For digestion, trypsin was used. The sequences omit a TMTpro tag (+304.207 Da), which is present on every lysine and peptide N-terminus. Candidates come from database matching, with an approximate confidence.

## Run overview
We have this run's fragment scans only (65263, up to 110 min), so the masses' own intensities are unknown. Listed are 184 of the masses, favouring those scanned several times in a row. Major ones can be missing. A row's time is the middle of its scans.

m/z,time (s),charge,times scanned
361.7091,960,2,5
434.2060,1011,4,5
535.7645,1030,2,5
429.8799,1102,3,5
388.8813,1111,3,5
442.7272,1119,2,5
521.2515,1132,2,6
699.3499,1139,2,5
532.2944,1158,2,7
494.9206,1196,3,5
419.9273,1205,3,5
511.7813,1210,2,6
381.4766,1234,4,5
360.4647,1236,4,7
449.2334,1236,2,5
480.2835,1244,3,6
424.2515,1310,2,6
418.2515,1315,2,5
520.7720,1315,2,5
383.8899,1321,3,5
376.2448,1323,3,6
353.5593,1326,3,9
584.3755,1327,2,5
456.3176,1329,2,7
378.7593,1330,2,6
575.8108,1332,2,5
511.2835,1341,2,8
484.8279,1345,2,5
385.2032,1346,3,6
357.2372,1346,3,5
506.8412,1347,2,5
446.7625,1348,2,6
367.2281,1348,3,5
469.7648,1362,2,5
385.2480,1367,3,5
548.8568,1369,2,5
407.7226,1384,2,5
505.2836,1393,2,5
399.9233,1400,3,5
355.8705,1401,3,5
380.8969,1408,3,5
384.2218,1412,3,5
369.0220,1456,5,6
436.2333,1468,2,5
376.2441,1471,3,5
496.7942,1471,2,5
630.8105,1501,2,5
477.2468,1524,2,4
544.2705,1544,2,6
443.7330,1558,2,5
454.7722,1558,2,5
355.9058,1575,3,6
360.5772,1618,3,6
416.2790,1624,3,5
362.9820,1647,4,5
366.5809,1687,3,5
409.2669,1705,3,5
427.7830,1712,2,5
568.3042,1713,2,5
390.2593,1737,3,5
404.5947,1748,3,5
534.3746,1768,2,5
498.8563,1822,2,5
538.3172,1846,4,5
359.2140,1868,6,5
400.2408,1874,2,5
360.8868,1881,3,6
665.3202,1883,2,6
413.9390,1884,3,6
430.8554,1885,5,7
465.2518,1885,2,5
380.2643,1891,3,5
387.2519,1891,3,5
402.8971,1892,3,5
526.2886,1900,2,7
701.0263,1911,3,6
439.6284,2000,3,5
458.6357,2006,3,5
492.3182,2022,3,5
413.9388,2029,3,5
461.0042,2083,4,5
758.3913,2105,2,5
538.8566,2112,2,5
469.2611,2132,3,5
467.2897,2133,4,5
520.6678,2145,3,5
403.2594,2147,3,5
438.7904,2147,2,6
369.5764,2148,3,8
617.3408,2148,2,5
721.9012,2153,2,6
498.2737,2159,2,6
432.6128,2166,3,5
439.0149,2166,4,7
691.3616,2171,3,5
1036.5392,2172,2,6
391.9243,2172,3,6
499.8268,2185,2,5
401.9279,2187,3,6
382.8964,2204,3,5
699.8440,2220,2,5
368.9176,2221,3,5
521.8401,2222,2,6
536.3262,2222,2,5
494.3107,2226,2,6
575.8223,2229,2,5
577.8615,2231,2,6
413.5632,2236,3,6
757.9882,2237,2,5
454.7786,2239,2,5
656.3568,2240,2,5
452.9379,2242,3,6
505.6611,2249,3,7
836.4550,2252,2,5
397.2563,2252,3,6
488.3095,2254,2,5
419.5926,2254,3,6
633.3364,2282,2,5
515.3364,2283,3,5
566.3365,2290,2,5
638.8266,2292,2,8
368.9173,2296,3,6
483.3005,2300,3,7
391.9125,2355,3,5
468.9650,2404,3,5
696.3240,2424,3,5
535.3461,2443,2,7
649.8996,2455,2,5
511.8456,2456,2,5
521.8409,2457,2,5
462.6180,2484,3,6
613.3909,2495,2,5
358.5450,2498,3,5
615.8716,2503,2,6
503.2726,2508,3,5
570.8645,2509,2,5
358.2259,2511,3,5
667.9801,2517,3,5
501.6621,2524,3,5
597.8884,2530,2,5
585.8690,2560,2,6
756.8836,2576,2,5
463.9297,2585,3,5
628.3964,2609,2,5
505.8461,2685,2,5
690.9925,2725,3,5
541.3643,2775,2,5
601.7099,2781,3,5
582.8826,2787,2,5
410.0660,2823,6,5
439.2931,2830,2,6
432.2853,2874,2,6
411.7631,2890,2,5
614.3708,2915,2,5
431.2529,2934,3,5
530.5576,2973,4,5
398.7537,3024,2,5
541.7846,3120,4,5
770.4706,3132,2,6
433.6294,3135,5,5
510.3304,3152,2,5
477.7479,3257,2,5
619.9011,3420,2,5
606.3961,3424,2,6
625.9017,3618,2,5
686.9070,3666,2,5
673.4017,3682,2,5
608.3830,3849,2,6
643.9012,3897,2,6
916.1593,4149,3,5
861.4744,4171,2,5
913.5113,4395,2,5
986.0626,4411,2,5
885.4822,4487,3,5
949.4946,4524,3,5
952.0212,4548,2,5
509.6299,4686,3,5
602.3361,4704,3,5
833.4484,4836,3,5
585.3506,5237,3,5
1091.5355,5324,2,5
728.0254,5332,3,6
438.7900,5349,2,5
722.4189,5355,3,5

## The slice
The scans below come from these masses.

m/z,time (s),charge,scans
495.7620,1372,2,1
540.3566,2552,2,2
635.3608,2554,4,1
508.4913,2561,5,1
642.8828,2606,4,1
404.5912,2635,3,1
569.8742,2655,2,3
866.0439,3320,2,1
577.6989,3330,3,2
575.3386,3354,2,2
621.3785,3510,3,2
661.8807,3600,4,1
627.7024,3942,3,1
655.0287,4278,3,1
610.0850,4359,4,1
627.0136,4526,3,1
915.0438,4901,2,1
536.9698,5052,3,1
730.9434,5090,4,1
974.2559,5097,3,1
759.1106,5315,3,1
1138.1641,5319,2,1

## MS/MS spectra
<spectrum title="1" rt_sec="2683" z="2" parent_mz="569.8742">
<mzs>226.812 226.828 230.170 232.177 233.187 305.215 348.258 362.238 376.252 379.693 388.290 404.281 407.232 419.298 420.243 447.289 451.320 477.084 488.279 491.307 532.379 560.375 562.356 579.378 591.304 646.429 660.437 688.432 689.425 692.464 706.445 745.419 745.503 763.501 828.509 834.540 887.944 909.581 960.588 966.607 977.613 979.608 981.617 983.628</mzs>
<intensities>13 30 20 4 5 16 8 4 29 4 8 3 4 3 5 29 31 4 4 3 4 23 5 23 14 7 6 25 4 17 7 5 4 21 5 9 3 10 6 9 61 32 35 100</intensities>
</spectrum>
Rank 1: no confident match

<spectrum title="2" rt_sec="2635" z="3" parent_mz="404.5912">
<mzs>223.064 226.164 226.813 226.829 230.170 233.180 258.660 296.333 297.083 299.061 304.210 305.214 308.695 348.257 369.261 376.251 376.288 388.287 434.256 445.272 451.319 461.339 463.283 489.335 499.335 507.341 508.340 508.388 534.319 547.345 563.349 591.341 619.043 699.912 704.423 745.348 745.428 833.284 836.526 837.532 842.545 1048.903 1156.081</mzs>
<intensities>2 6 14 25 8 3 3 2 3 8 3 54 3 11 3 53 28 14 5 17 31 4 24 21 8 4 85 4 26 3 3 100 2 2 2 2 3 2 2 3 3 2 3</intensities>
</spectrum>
Rank 1: ASAGLGK, 99%
Fragment matches: 226.164 y1^2+ | 305.214 intact tag | 348.257 a1 | 376.251 b1 | 445.272 b2-H2O | 451.319 y1 | 463.283 b2 | 508.340 y2 | 534.319 b3 | 563.349 a4 | 591.341 b4 | 704.423 b5

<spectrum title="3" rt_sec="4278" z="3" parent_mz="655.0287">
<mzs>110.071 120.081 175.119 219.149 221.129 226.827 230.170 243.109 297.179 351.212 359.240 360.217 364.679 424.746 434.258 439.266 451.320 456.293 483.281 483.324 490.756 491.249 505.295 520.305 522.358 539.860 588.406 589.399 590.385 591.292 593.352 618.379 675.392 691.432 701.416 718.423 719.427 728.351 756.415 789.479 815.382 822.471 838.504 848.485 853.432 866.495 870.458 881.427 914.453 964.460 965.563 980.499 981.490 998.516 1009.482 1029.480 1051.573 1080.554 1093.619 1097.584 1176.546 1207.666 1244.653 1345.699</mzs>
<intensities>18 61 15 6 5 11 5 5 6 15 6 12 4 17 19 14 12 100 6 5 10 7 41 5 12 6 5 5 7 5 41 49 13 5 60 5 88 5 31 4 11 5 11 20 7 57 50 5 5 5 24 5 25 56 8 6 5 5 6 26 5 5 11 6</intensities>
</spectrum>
Rank 1: EALTFVQNYHPALR, 99%
Fragment matches: 110.071 H immonium | 120.081 F immonium | 175.119 y1 | 243.109 internal-QN | 297.179 y5^2+ | 359.240 y3 | 434.258 b1 | 439.266 y4-NH3 | 456.293 y4 | 491.249 y8-NH3^2+ | 505.295 b2 | 590.385 a3 | 593.352 y5 | 618.379 b3 | 691.432 a4 | 701.416 b4-H2O | 719.427 b4 | 756.415 y6 | 838.504 a5 | 848.485 b5-H2O | 853.432 y7-NH3 | 866.495 b5 | 870.458 y7 | 965.563 b6 | 981.490 y8-NH3 | 998.516 y8 | 1080.554 y9-NH3 | 1093.619 b7 | 1097.584 y9 | 1207.666 b8 | 1244.653 y10 | 1345.699 y11
Apparently also in the isolation window: TNVGLFDVSHMGEVR (3+, m/z 655.68): 520.305 b2 | 591.292 y5 | 728.351 y6 | 789.479 b5 | 815.382 y7 | 914.453 y8 | 1029.480 y9 | 1051.573 b7 | 1176.546 y10

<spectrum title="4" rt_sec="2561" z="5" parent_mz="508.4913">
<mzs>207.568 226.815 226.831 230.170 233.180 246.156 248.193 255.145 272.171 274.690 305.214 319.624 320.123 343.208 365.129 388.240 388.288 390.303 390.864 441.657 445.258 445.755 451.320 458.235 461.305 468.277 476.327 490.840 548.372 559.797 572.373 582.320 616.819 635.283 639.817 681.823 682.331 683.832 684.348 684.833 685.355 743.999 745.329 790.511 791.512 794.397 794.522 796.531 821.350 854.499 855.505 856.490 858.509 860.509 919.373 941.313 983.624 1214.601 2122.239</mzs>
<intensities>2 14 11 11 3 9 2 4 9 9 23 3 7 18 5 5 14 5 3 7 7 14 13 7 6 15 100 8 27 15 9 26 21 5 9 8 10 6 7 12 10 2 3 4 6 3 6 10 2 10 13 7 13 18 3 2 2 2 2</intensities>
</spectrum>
Rank 1: RVTNDNNNYYKPK, 99%
Fragment matches: 274.690 y2^2+ | 305.214 intact tag | 388.240 b4^2+ | 445.755 b5^2+ | 451.320 y1 | 490.840 y3^2+ | 548.372 y2 | 559.797 b7^2+ | 572.373 y4^2+ | 616.819 b8^2+ | 856.490 internal-YYKP

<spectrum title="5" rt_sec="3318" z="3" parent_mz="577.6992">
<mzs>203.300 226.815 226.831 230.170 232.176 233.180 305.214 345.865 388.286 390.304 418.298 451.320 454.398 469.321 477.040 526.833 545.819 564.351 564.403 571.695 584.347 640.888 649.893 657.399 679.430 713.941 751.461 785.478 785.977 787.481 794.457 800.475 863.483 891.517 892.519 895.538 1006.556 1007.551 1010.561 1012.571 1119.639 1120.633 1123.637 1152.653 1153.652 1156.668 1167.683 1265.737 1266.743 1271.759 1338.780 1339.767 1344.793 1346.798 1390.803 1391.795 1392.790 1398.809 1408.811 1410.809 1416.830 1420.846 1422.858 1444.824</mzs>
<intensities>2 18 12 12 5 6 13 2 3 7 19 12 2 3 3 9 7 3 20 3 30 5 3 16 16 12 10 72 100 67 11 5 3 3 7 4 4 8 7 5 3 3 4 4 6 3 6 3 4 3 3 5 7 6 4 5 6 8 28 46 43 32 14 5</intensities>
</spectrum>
Rank 1: ISKDDLK, 50%; LSKDDLK, 50%
The I/L forms fit the peaks equally well.
Fragment matches for the first candidate: 305.214 intact tag | 390.304 a1 | 418.298 b1 | 451.320 y1 | 469.321 b3^2+ | 526.833 b4^2+ | 564.403 y2 | 571.695 parent-H2O^3+ | 584.347 b5^2+ | 640.888 b6^2+ | 657.399 y6^2+ | 679.430 y3 | 794.457 y4 | 1167.683 b5

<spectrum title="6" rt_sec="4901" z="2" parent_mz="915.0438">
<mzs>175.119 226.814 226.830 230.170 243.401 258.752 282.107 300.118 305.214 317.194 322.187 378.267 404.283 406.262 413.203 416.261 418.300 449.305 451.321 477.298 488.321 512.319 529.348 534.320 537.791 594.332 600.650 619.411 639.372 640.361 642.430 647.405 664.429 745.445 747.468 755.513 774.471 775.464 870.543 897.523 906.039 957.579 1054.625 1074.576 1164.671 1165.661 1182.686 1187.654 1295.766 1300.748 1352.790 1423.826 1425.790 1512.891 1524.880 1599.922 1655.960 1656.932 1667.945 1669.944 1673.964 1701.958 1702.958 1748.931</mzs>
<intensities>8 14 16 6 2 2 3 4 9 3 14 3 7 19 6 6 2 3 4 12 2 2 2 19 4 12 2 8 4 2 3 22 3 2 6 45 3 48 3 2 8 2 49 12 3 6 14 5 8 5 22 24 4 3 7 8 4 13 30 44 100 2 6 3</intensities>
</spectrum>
Rank 1: TAGLQPSDLIIVAAR, 99%
Fragment matches: 175.119 y1 | 282.107 internal-PSD-H2O | 300.118 internal-PSD | 305.214 intact tag | 317.194 y3 | 406.262 b1 | 413.203 internal-PSDL | 416.261 y4 | 449.305 a2 | 477.298 b2 | 512.319 y5-NH3 | 529.348 y5 | 534.320 b3 | 619.411 a4 | 639.372 internal-PSDLII | 642.430 y6 | 647.405 b4 | 747.468 a5 | 755.513 y7 | 775.464 b5 | 870.543 y8 | 906.039 parent-H2O^2+ | 957.579 y9 | 1054.625 y10 | 1074.576 b8 | 1164.671 y11-H2O | 1165.661 y11-NH3 | 1182.686 y11 | 1187.654 b9 | 1295.766 y12 | 1300.748 b10 | 1352.790 y13 | 1423.826 y14 | 1512.891 b12

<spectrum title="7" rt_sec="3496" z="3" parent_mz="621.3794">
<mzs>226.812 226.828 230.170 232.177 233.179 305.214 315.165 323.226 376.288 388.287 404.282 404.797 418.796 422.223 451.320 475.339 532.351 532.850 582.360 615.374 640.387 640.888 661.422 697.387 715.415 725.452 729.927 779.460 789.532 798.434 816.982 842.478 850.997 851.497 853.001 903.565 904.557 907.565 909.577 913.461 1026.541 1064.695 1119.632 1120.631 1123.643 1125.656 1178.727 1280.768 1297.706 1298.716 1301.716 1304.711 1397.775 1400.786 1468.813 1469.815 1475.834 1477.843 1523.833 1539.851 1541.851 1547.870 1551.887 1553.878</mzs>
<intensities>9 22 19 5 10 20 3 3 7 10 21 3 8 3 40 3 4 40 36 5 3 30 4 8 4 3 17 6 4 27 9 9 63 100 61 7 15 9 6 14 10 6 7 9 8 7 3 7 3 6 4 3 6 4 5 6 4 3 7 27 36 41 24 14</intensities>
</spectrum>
Rank 1: VKLDTDMK, 99%
Fragment matches: 305.214 intact tag | 376.288 a1 | 404.282 b1 | 418.796 b2^2+ | 451.320 y1 | 475.339 b3^2+ | 532.850 b4^2+ | 582.360 y2 | 615.374 parent-H2O^3+ | 640.888 b6^2+ | 661.422 internal-KLD | 697.387 y3 | 729.927 y7^2+ | 798.434 y4 | 913.461 y5 | 1026.541 y6 | 1064.695 b4 | 1280.768 b6

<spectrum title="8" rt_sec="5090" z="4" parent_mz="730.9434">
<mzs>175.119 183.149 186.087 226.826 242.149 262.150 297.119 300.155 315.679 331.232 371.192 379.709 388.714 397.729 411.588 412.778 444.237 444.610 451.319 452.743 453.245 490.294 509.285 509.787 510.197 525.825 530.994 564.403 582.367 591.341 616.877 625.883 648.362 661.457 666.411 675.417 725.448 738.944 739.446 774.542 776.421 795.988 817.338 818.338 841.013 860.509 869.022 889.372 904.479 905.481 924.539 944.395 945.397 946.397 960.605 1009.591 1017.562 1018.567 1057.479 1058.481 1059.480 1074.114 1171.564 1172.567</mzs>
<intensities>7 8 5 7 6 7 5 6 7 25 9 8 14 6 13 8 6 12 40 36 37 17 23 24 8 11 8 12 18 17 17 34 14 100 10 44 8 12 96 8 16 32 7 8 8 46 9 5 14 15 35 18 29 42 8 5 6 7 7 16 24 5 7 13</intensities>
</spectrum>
Rank 1: SKPELSVQLEQLGELPIK, 99%
Fragment matches: 242.149 internal-QL | 300.155 internal-LGE | 331.232 y3^2+ | 371.192 internal-QLE | 412.778 b2^2+ | 451.319 y1 | 525.825 b4^2+ | 564.403 y2 | 582.367 b5^2+ | 616.877 b6-H2O^2+ | 625.883 b6^2+ | 661.457 y3 | 666.411 b7-H2O^2+ | 675.417 b7^2+ | 739.446 b8^2+ | 774.542 y4 | 795.988 b9^2+ | 860.509 b10^2+ | 924.539 b11^2+ | 960.605 y6 | 1009.591 b13^2+ | 1074.114 b14^2+
Apparently also in the isolation window: GQTGQQLLLGAYSEMMR (3+, m/z 729.71): 175.119 y1 | 490.294 b2 | 591.341 b3 | 648.362 b4 | 776.421 b5 | 904.479 b6 | 944.395 y8 | 1017.562 b7 | 1057.479 y9

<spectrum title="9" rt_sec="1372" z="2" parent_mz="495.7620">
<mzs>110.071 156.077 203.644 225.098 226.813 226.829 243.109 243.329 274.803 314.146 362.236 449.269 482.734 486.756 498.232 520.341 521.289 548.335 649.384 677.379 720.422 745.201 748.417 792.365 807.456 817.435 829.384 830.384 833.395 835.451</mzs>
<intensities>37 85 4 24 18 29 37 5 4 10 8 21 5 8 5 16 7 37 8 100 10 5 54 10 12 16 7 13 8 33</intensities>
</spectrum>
Rank 1: GSVEASH, 99%
Fragment matches: 110.071 H immonium | 156.077 y1 | 225.098 y2-H2O | 243.109 y2 | 314.146 y3 | 362.236 b1 | 449.269 b2 | 486.756 parent-H2O^2+ | 520.341 a3 | 548.335 b3 | 649.384 a4 | 677.379 b4 | 720.422 a5 | 748.417 b5 | 807.456 a6 | 817.435 b6-H2O | 835.451 b6

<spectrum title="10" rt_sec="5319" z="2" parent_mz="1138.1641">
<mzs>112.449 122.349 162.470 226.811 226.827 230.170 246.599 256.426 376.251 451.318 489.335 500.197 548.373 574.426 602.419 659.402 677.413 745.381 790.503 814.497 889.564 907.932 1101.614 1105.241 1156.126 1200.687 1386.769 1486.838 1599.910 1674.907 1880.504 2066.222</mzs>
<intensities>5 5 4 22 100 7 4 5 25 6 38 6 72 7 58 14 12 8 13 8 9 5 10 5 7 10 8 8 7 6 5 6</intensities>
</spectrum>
Rank 1: ALLPDATDVWVIEPK, 99%
Fragment matches: 376.251 b1 | 451.318 y1 | 489.335 b2 | 500.197 internal-PDATD | 548.373 y2 | 574.426 a3 | 602.419 b3 | 659.402 y3-H2O | 677.413 y3 | 790.503 y4 | 814.497 b5 | 889.564 y5 | 1101.614 b8 | 1200.687 b9 | 1386.769 b10

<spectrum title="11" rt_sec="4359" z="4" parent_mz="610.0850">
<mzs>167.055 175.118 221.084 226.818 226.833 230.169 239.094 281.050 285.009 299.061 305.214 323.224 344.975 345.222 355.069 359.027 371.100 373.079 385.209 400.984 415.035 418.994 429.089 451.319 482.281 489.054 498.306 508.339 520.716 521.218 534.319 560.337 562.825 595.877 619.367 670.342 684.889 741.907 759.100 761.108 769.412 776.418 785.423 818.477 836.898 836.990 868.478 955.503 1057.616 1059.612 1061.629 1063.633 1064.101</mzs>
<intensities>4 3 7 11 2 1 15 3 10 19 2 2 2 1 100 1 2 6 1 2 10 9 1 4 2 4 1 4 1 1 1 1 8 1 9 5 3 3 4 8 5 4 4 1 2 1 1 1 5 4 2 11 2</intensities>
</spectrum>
Rank 1: EKEEIMNSVVGMHLGR, 99%
Fragment matches: 175.118 y1 | 305.214 intact tag | 345.222 y3 | 385.209 y7^2+ | 482.281 y4 | 498.306 b3^2+ | 562.825 b4^2+ | 619.367 b5^2+ | 670.342 y6 | 684.889 b6^2+ | 741.907 b7^2+ | 769.412 y7 | 776.418 b8-H2O^2+ | 785.423 b8^2+ | 868.478 y8 | 955.503 y9

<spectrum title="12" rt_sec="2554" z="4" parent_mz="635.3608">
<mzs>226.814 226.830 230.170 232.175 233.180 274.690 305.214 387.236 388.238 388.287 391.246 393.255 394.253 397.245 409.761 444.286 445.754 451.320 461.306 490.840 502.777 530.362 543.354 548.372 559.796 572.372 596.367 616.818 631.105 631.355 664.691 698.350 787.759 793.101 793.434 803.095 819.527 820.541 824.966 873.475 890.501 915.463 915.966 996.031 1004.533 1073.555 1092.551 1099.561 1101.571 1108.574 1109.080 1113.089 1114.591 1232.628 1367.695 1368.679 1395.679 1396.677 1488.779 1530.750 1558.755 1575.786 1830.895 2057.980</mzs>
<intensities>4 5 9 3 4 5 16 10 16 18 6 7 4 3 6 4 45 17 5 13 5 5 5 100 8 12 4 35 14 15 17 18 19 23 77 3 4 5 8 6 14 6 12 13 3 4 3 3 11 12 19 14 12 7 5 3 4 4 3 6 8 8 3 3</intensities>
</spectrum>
The same neutral mass as scan 4, in a different charge state and at about the same time. Recurring here: that scan's b5^2+, b7^2+, b8^2+, y1, y2, y2^2+, y3^2+ and y4^2+.
Rank 1: RVTNDNNNYYKPK, 99%
Fragment matches: 274.690 y2^2+ | 305.214 intact tag | 388.238 b4^2+ | 445.754 b5^2+ | 451.320 y1 | 490.840 y3^2+ | 502.777 b6^2+ | 530.362 y2-H2O | 543.354 b2-NH3 | 548.372 y2 | 559.796 b7^2+ | 572.372 y4^2+ | 616.818 b8^2+ | 631.105 parent-NH3^4+ | 631.355 parent-NH3^4+ isotope | 698.350 b9^2+ | 824.966 y8^2+ | 873.475 b5-NH3 | 890.501 b5 | 996.031 b11^2+ | 1232.628 b8 | 1367.695 a9 | 1395.679 b9 | 1396.677 b9 isotope | 1530.750 a10 | 1558.755 b10

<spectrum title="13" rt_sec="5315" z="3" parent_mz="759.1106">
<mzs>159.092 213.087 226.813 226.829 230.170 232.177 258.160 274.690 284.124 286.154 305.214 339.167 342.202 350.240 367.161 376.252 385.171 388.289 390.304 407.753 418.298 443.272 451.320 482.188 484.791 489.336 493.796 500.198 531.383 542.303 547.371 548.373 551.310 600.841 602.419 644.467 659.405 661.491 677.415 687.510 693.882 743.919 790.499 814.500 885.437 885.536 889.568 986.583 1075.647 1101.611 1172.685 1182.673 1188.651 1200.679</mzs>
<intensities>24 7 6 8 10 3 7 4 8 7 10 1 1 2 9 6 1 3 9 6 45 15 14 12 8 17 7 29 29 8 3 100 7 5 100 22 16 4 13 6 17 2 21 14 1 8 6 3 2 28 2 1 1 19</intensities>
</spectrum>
Same neutral mass as scan 10, at another charge and at about the same time. Shared peaks include that scan's b5, b8, b9, y1, y2, y3, y4 and y5.
Rank 1: ALLPDATDVWVIEPK, 99%
Fragment matches: 159.092 W immonium | 213.087 internal-PD | 258.160 internal-VW-CO | 274.690 y2^2+ | 284.124 internal-PDA | 286.154 internal-VW | 305.214 intact tag | 342.202 internal-VIE | 376.252 b1 | 385.171 internal-PDAT | 451.320 y1 | 489.336 b2 | 500.198 internal-PDATD | 548.373 y2 | 602.419 b3 | 659.405 y3-H2O | 677.415 y3 | 790.499 y4 | 814.500 b5 | 885.536 b6 | 889.568 y5 | 986.583 b7 | 1075.647 y6 | 1101.611 b8 | 1172.685 a9 | 1182.673 b9-H2O | 1200.679 b9

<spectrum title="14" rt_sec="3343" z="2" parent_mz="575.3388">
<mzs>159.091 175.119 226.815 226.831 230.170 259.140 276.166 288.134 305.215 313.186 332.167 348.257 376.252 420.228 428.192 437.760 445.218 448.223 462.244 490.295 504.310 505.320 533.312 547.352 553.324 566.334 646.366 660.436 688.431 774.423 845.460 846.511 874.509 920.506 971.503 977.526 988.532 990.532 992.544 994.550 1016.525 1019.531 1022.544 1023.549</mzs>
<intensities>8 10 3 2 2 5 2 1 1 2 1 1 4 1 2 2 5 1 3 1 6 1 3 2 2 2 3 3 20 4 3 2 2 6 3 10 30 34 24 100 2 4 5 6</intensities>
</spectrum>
Rank 1: AQALWTR, 98%
Fragment matches: 159.091 W immonium | 175.119 y1 | 259.140 y2-NH3 | 276.166 y2 | 305.215 intact tag | 313.186 internal-QAL | 348.257 a1 | 376.252 b1 | 445.218 y3-NH3 | 462.244 y3 | 504.310 b2 | 547.352 a3 | 566.334 parent-H2O^2+ | 646.366 y5 | 660.436 a4 | 688.431 b4 | 774.423 y6 | 846.511 a5 | 874.509 b5

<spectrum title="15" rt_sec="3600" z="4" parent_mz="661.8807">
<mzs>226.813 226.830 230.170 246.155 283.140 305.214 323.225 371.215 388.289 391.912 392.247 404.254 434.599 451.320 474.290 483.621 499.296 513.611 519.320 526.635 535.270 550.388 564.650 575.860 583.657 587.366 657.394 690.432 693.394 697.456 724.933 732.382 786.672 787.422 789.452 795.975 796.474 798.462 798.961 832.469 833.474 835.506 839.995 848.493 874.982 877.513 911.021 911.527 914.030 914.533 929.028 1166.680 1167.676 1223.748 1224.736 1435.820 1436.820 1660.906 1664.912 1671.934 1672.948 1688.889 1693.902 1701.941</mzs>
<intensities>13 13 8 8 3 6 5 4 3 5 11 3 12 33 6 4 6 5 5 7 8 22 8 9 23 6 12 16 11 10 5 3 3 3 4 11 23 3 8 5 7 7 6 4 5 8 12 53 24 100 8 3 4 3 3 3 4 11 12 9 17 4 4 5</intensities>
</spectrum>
Rank 1: GHLEKAGFENGAQFVK, 99%
Fragment matches: 305.214 intact tag | 371.215 b4^2+ | 391.912 b5^3+ | 434.599 b7^3+ | 451.320 y1 | 483.621 b8^3+ | 499.296 b2 | 526.635 b9^3+ | 550.388 y2 | 564.650 b10^3+ | 583.657 b11^3+ | 587.366 b5^2+ | 697.456 y3 | 724.933 b8^2+ | 789.452 b9^2+ | 874.982 b11^2+

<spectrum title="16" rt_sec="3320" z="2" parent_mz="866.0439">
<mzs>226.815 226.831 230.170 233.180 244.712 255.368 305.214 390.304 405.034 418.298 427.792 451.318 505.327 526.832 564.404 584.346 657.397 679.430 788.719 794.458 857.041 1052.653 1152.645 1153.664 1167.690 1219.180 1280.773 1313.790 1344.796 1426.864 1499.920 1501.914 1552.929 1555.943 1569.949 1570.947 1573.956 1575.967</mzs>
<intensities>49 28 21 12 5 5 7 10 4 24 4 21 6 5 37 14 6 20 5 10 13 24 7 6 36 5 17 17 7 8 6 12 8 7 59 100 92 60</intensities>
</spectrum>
Rank 1: ISKDDLK, 50%; LSKDDLK, 50%
The I/L forms fit the peaks equally well.
Fragment matches for the first candidate: 305.214 intact tag | 390.304 a1 | 418.298 b1 | 451.318 y1 | 505.327 b2 | 526.832 b4^2+ | 564.404 y2 | 584.346 b5^2+ | 657.397 y6^2+ | 679.430 y3 | 794.458 y4 | 857.041 parent-H2O^2+ | 1052.653 b4 | 1167.690 b5 | 1280.773 b6 | 1313.790 y6

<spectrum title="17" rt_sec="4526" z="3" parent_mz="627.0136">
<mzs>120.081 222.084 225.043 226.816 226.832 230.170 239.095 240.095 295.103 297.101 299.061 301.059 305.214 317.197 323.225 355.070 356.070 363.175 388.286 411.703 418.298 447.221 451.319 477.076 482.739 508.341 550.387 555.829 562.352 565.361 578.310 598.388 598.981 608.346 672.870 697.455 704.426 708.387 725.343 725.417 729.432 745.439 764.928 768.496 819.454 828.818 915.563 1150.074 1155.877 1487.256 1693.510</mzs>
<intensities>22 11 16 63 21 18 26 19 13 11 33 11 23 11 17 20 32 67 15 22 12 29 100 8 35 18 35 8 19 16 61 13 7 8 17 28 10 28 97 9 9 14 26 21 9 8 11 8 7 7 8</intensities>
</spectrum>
Rank 1: DSAM(+15.99)PAAFAFVK, 99%
Fragment matches: 120.081 F immonium | 305.214 intact tag | 451.319 y1 | 550.387 y2 | 578.310 b3 | 697.455 y3 | 725.343 b4 | 768.496 y4 | 915.563 y5

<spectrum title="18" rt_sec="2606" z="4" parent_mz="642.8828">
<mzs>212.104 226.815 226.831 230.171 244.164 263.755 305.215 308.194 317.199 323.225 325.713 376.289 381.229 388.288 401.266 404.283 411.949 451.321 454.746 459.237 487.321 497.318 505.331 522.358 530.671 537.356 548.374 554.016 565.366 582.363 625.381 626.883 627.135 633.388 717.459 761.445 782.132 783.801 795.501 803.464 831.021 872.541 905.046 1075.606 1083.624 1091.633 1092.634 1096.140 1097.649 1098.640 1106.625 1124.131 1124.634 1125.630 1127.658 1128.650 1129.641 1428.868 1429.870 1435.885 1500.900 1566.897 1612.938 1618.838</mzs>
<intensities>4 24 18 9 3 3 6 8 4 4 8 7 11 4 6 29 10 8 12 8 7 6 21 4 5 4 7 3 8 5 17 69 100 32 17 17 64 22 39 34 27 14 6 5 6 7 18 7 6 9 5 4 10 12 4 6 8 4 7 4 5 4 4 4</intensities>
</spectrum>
Rank 1: VTQQM(+15.99)AGVAEKPRPK, 99%
Fragment matches: 305.215 intact tag | 376.289 a1 | 401.266 y4^2+ | 404.283 b1 | 411.949 y5^3+ | 451.321 y1 | 487.321 b2-H2O | 505.331 b2 | 530.671 y9^3+ | 548.374 y2 | 626.883 parent-CH4SO^4+ | 627.135 parent-CH4SO^4+ isotope | 633.388 b3 | 717.459 y7^2+ | 761.445 b4 | 795.501 y9^2+ | 831.021 y10^2+

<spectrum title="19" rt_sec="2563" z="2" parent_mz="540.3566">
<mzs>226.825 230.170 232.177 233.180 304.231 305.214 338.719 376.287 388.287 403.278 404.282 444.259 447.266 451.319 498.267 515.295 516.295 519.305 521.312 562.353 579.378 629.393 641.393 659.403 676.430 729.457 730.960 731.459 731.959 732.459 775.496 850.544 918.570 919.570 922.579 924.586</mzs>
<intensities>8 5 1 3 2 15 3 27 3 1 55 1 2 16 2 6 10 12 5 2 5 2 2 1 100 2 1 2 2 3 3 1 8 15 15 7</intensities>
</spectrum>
Rank 1: unassigned

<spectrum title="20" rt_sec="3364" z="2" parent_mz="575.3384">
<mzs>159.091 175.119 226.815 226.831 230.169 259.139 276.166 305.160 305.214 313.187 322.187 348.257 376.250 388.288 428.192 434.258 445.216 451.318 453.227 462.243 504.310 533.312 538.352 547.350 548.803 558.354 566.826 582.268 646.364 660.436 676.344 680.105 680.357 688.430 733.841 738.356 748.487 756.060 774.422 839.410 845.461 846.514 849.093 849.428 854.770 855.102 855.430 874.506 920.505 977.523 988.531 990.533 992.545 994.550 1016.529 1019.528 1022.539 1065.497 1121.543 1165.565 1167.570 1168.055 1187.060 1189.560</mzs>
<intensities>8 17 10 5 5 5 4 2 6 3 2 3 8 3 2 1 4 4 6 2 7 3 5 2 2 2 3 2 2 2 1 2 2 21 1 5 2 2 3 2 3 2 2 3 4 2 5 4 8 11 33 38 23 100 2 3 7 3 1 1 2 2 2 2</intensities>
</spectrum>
The same precursor as scan 14 and at about the same time. The peaks in common include that scan's b2, b4, b5, y1, y2, y3, y5 and y6.
Rank 1: AQALWTR, 98%
Fragment matches: 159.091 W immonium | 175.119 y1 | 259.139 y2-NH3 | 276.166 y2 | 305.214 intact tag | 313.187 internal-QAL | 348.257 a1 | 376.250 b1 | 445.216 y3-NH3 | 462.243 y3 | 504.310 b2 | 547.350 a3 | 566.826 parent-NH3^2+ | 646.364 y5 | 660.436 a4 | 688.430 b4 | 774.422 y6 | 846.514 a5 | 874.506 b5

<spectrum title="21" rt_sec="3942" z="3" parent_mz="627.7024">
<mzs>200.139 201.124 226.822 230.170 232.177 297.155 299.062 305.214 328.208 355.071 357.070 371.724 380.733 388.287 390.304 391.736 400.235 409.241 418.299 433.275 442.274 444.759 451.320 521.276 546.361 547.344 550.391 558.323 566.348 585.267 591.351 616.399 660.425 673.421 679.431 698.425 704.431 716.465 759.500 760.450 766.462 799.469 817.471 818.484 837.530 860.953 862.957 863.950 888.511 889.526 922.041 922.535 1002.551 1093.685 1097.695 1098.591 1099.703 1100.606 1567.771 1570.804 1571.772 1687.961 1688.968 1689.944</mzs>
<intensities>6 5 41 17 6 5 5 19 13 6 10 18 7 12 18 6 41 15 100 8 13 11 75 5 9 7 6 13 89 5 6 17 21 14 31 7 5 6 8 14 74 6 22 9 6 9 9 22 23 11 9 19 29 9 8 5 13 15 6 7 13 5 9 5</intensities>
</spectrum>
Rank 1: LPTGSGANISIDK, 99%
Fragment matches: 201.124 internal-IS | 305.214 intact tag | 390.304 a1 | 418.299 b1 | 451.320 y1 | 566.348 y2 | 616.399 b3 | 673.421 b4 | 679.431 y3 | 760.450 b5 | 766.462 y4 | 799.469 b6-H2O | 817.471 b6 | 888.511 b7 | 1002.551 b8

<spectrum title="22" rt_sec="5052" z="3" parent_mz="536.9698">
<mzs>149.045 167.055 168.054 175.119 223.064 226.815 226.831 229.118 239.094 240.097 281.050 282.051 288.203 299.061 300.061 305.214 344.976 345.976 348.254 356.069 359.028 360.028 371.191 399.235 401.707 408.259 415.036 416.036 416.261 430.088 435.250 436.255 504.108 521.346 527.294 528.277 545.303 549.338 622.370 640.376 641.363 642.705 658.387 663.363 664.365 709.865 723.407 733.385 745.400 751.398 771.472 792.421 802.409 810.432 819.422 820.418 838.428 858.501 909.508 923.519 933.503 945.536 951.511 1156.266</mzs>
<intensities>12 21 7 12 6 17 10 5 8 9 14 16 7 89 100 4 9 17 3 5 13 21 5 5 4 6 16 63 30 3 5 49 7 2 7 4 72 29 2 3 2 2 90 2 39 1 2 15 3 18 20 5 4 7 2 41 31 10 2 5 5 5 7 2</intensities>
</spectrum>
Rank 1: MLDSSLLEQLR, 99%
Fragment matches: 175.119 y1 | 229.118 internal-LD | 288.203 y2 | 305.214 intact tag | 371.191 internal-LEQ | 399.235 y3-NH3 | 408.259 a1 | 416.261 y3 | 436.255 b1 | 521.346 a2 | 527.294 y4-H2O | 528.277 y4-NH3 | 545.303 y4 | 549.338 b2 | 640.376 y5-H2O | 641.363 y5-NH3 | 658.387 y5 | 664.365 b3 | 723.407 a4 | 733.385 b4-H2O | 751.398 b4 | 771.472 y6 | 810.432 a5 | 820.418 b5-H2O | 838.428 b5 | 858.501 y7 | 923.519 a6 | 933.503 b6-H2O | 945.536 y8 | 951.511 b6

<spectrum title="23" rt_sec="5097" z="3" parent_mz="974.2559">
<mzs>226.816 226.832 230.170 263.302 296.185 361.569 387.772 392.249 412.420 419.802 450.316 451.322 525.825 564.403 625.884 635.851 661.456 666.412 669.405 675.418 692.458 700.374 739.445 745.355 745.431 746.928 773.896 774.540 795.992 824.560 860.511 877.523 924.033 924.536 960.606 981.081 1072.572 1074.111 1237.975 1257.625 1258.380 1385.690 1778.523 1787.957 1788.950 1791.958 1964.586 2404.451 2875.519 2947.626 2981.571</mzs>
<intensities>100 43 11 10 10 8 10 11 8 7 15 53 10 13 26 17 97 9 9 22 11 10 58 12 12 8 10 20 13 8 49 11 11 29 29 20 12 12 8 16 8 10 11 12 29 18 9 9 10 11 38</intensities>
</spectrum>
The same neutral mass as scan 8, in a different charge state and at about the same time. Shared peaks include that scan's b10^2+, b11^2+, b14^2+, y1, y2, y3, y4 and y6.
Rank 1: SKPELSVQLEQLGELPIK, 99%
Fragment matches: 387.772 y4^2+ | 392.249 b1 | 451.322 y1 | 525.825 b4^2+ | 564.403 y2 | 625.884 b6^2+ | 661.456 y3 | 666.412 b7-H2O^2+ | 675.418 b7^2+ | 739.445 b8^2+ | 774.540 y4 | 795.992 b9^2+ | 860.511 b10^2+ | 924.536 b11^2+ | 960.606 y6 | 981.081 b12^2+ | 1074.111 b14^2+

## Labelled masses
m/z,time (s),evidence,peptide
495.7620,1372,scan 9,GSVEASH
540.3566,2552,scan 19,unknown
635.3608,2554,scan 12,RVTNDNNNYYKPK
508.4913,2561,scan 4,RVTNDNNNYYKPK
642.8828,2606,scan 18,VTQQM(+15.99)AGVAEKPRPK
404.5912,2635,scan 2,ASAGLGK
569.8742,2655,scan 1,unknown
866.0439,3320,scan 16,ISKDDLK (I or L uncertain)
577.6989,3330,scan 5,ISKDDLK (I or L uncertain)
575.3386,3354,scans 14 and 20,AQALWTR
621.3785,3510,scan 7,VKLDTDMK
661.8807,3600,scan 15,GHLEKAGFENGAQFVK
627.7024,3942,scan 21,LPTGSGANISIDK
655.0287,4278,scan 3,EALTFVQNYHPALR
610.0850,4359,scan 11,EKEEIMNSVVGMHLGR
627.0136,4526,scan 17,DSAM(+15.99)PAAFAFVK
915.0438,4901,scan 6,TAGLQPSDLIIVAAR
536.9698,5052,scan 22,MLDSSLLEQLR
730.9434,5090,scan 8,SKPELSVQLEQLGELPIK
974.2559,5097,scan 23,SKPELSVQLEQLGELPIK
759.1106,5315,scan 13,ALLPDATDVWVIEPK
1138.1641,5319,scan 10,ALLPDATDVWVIEPK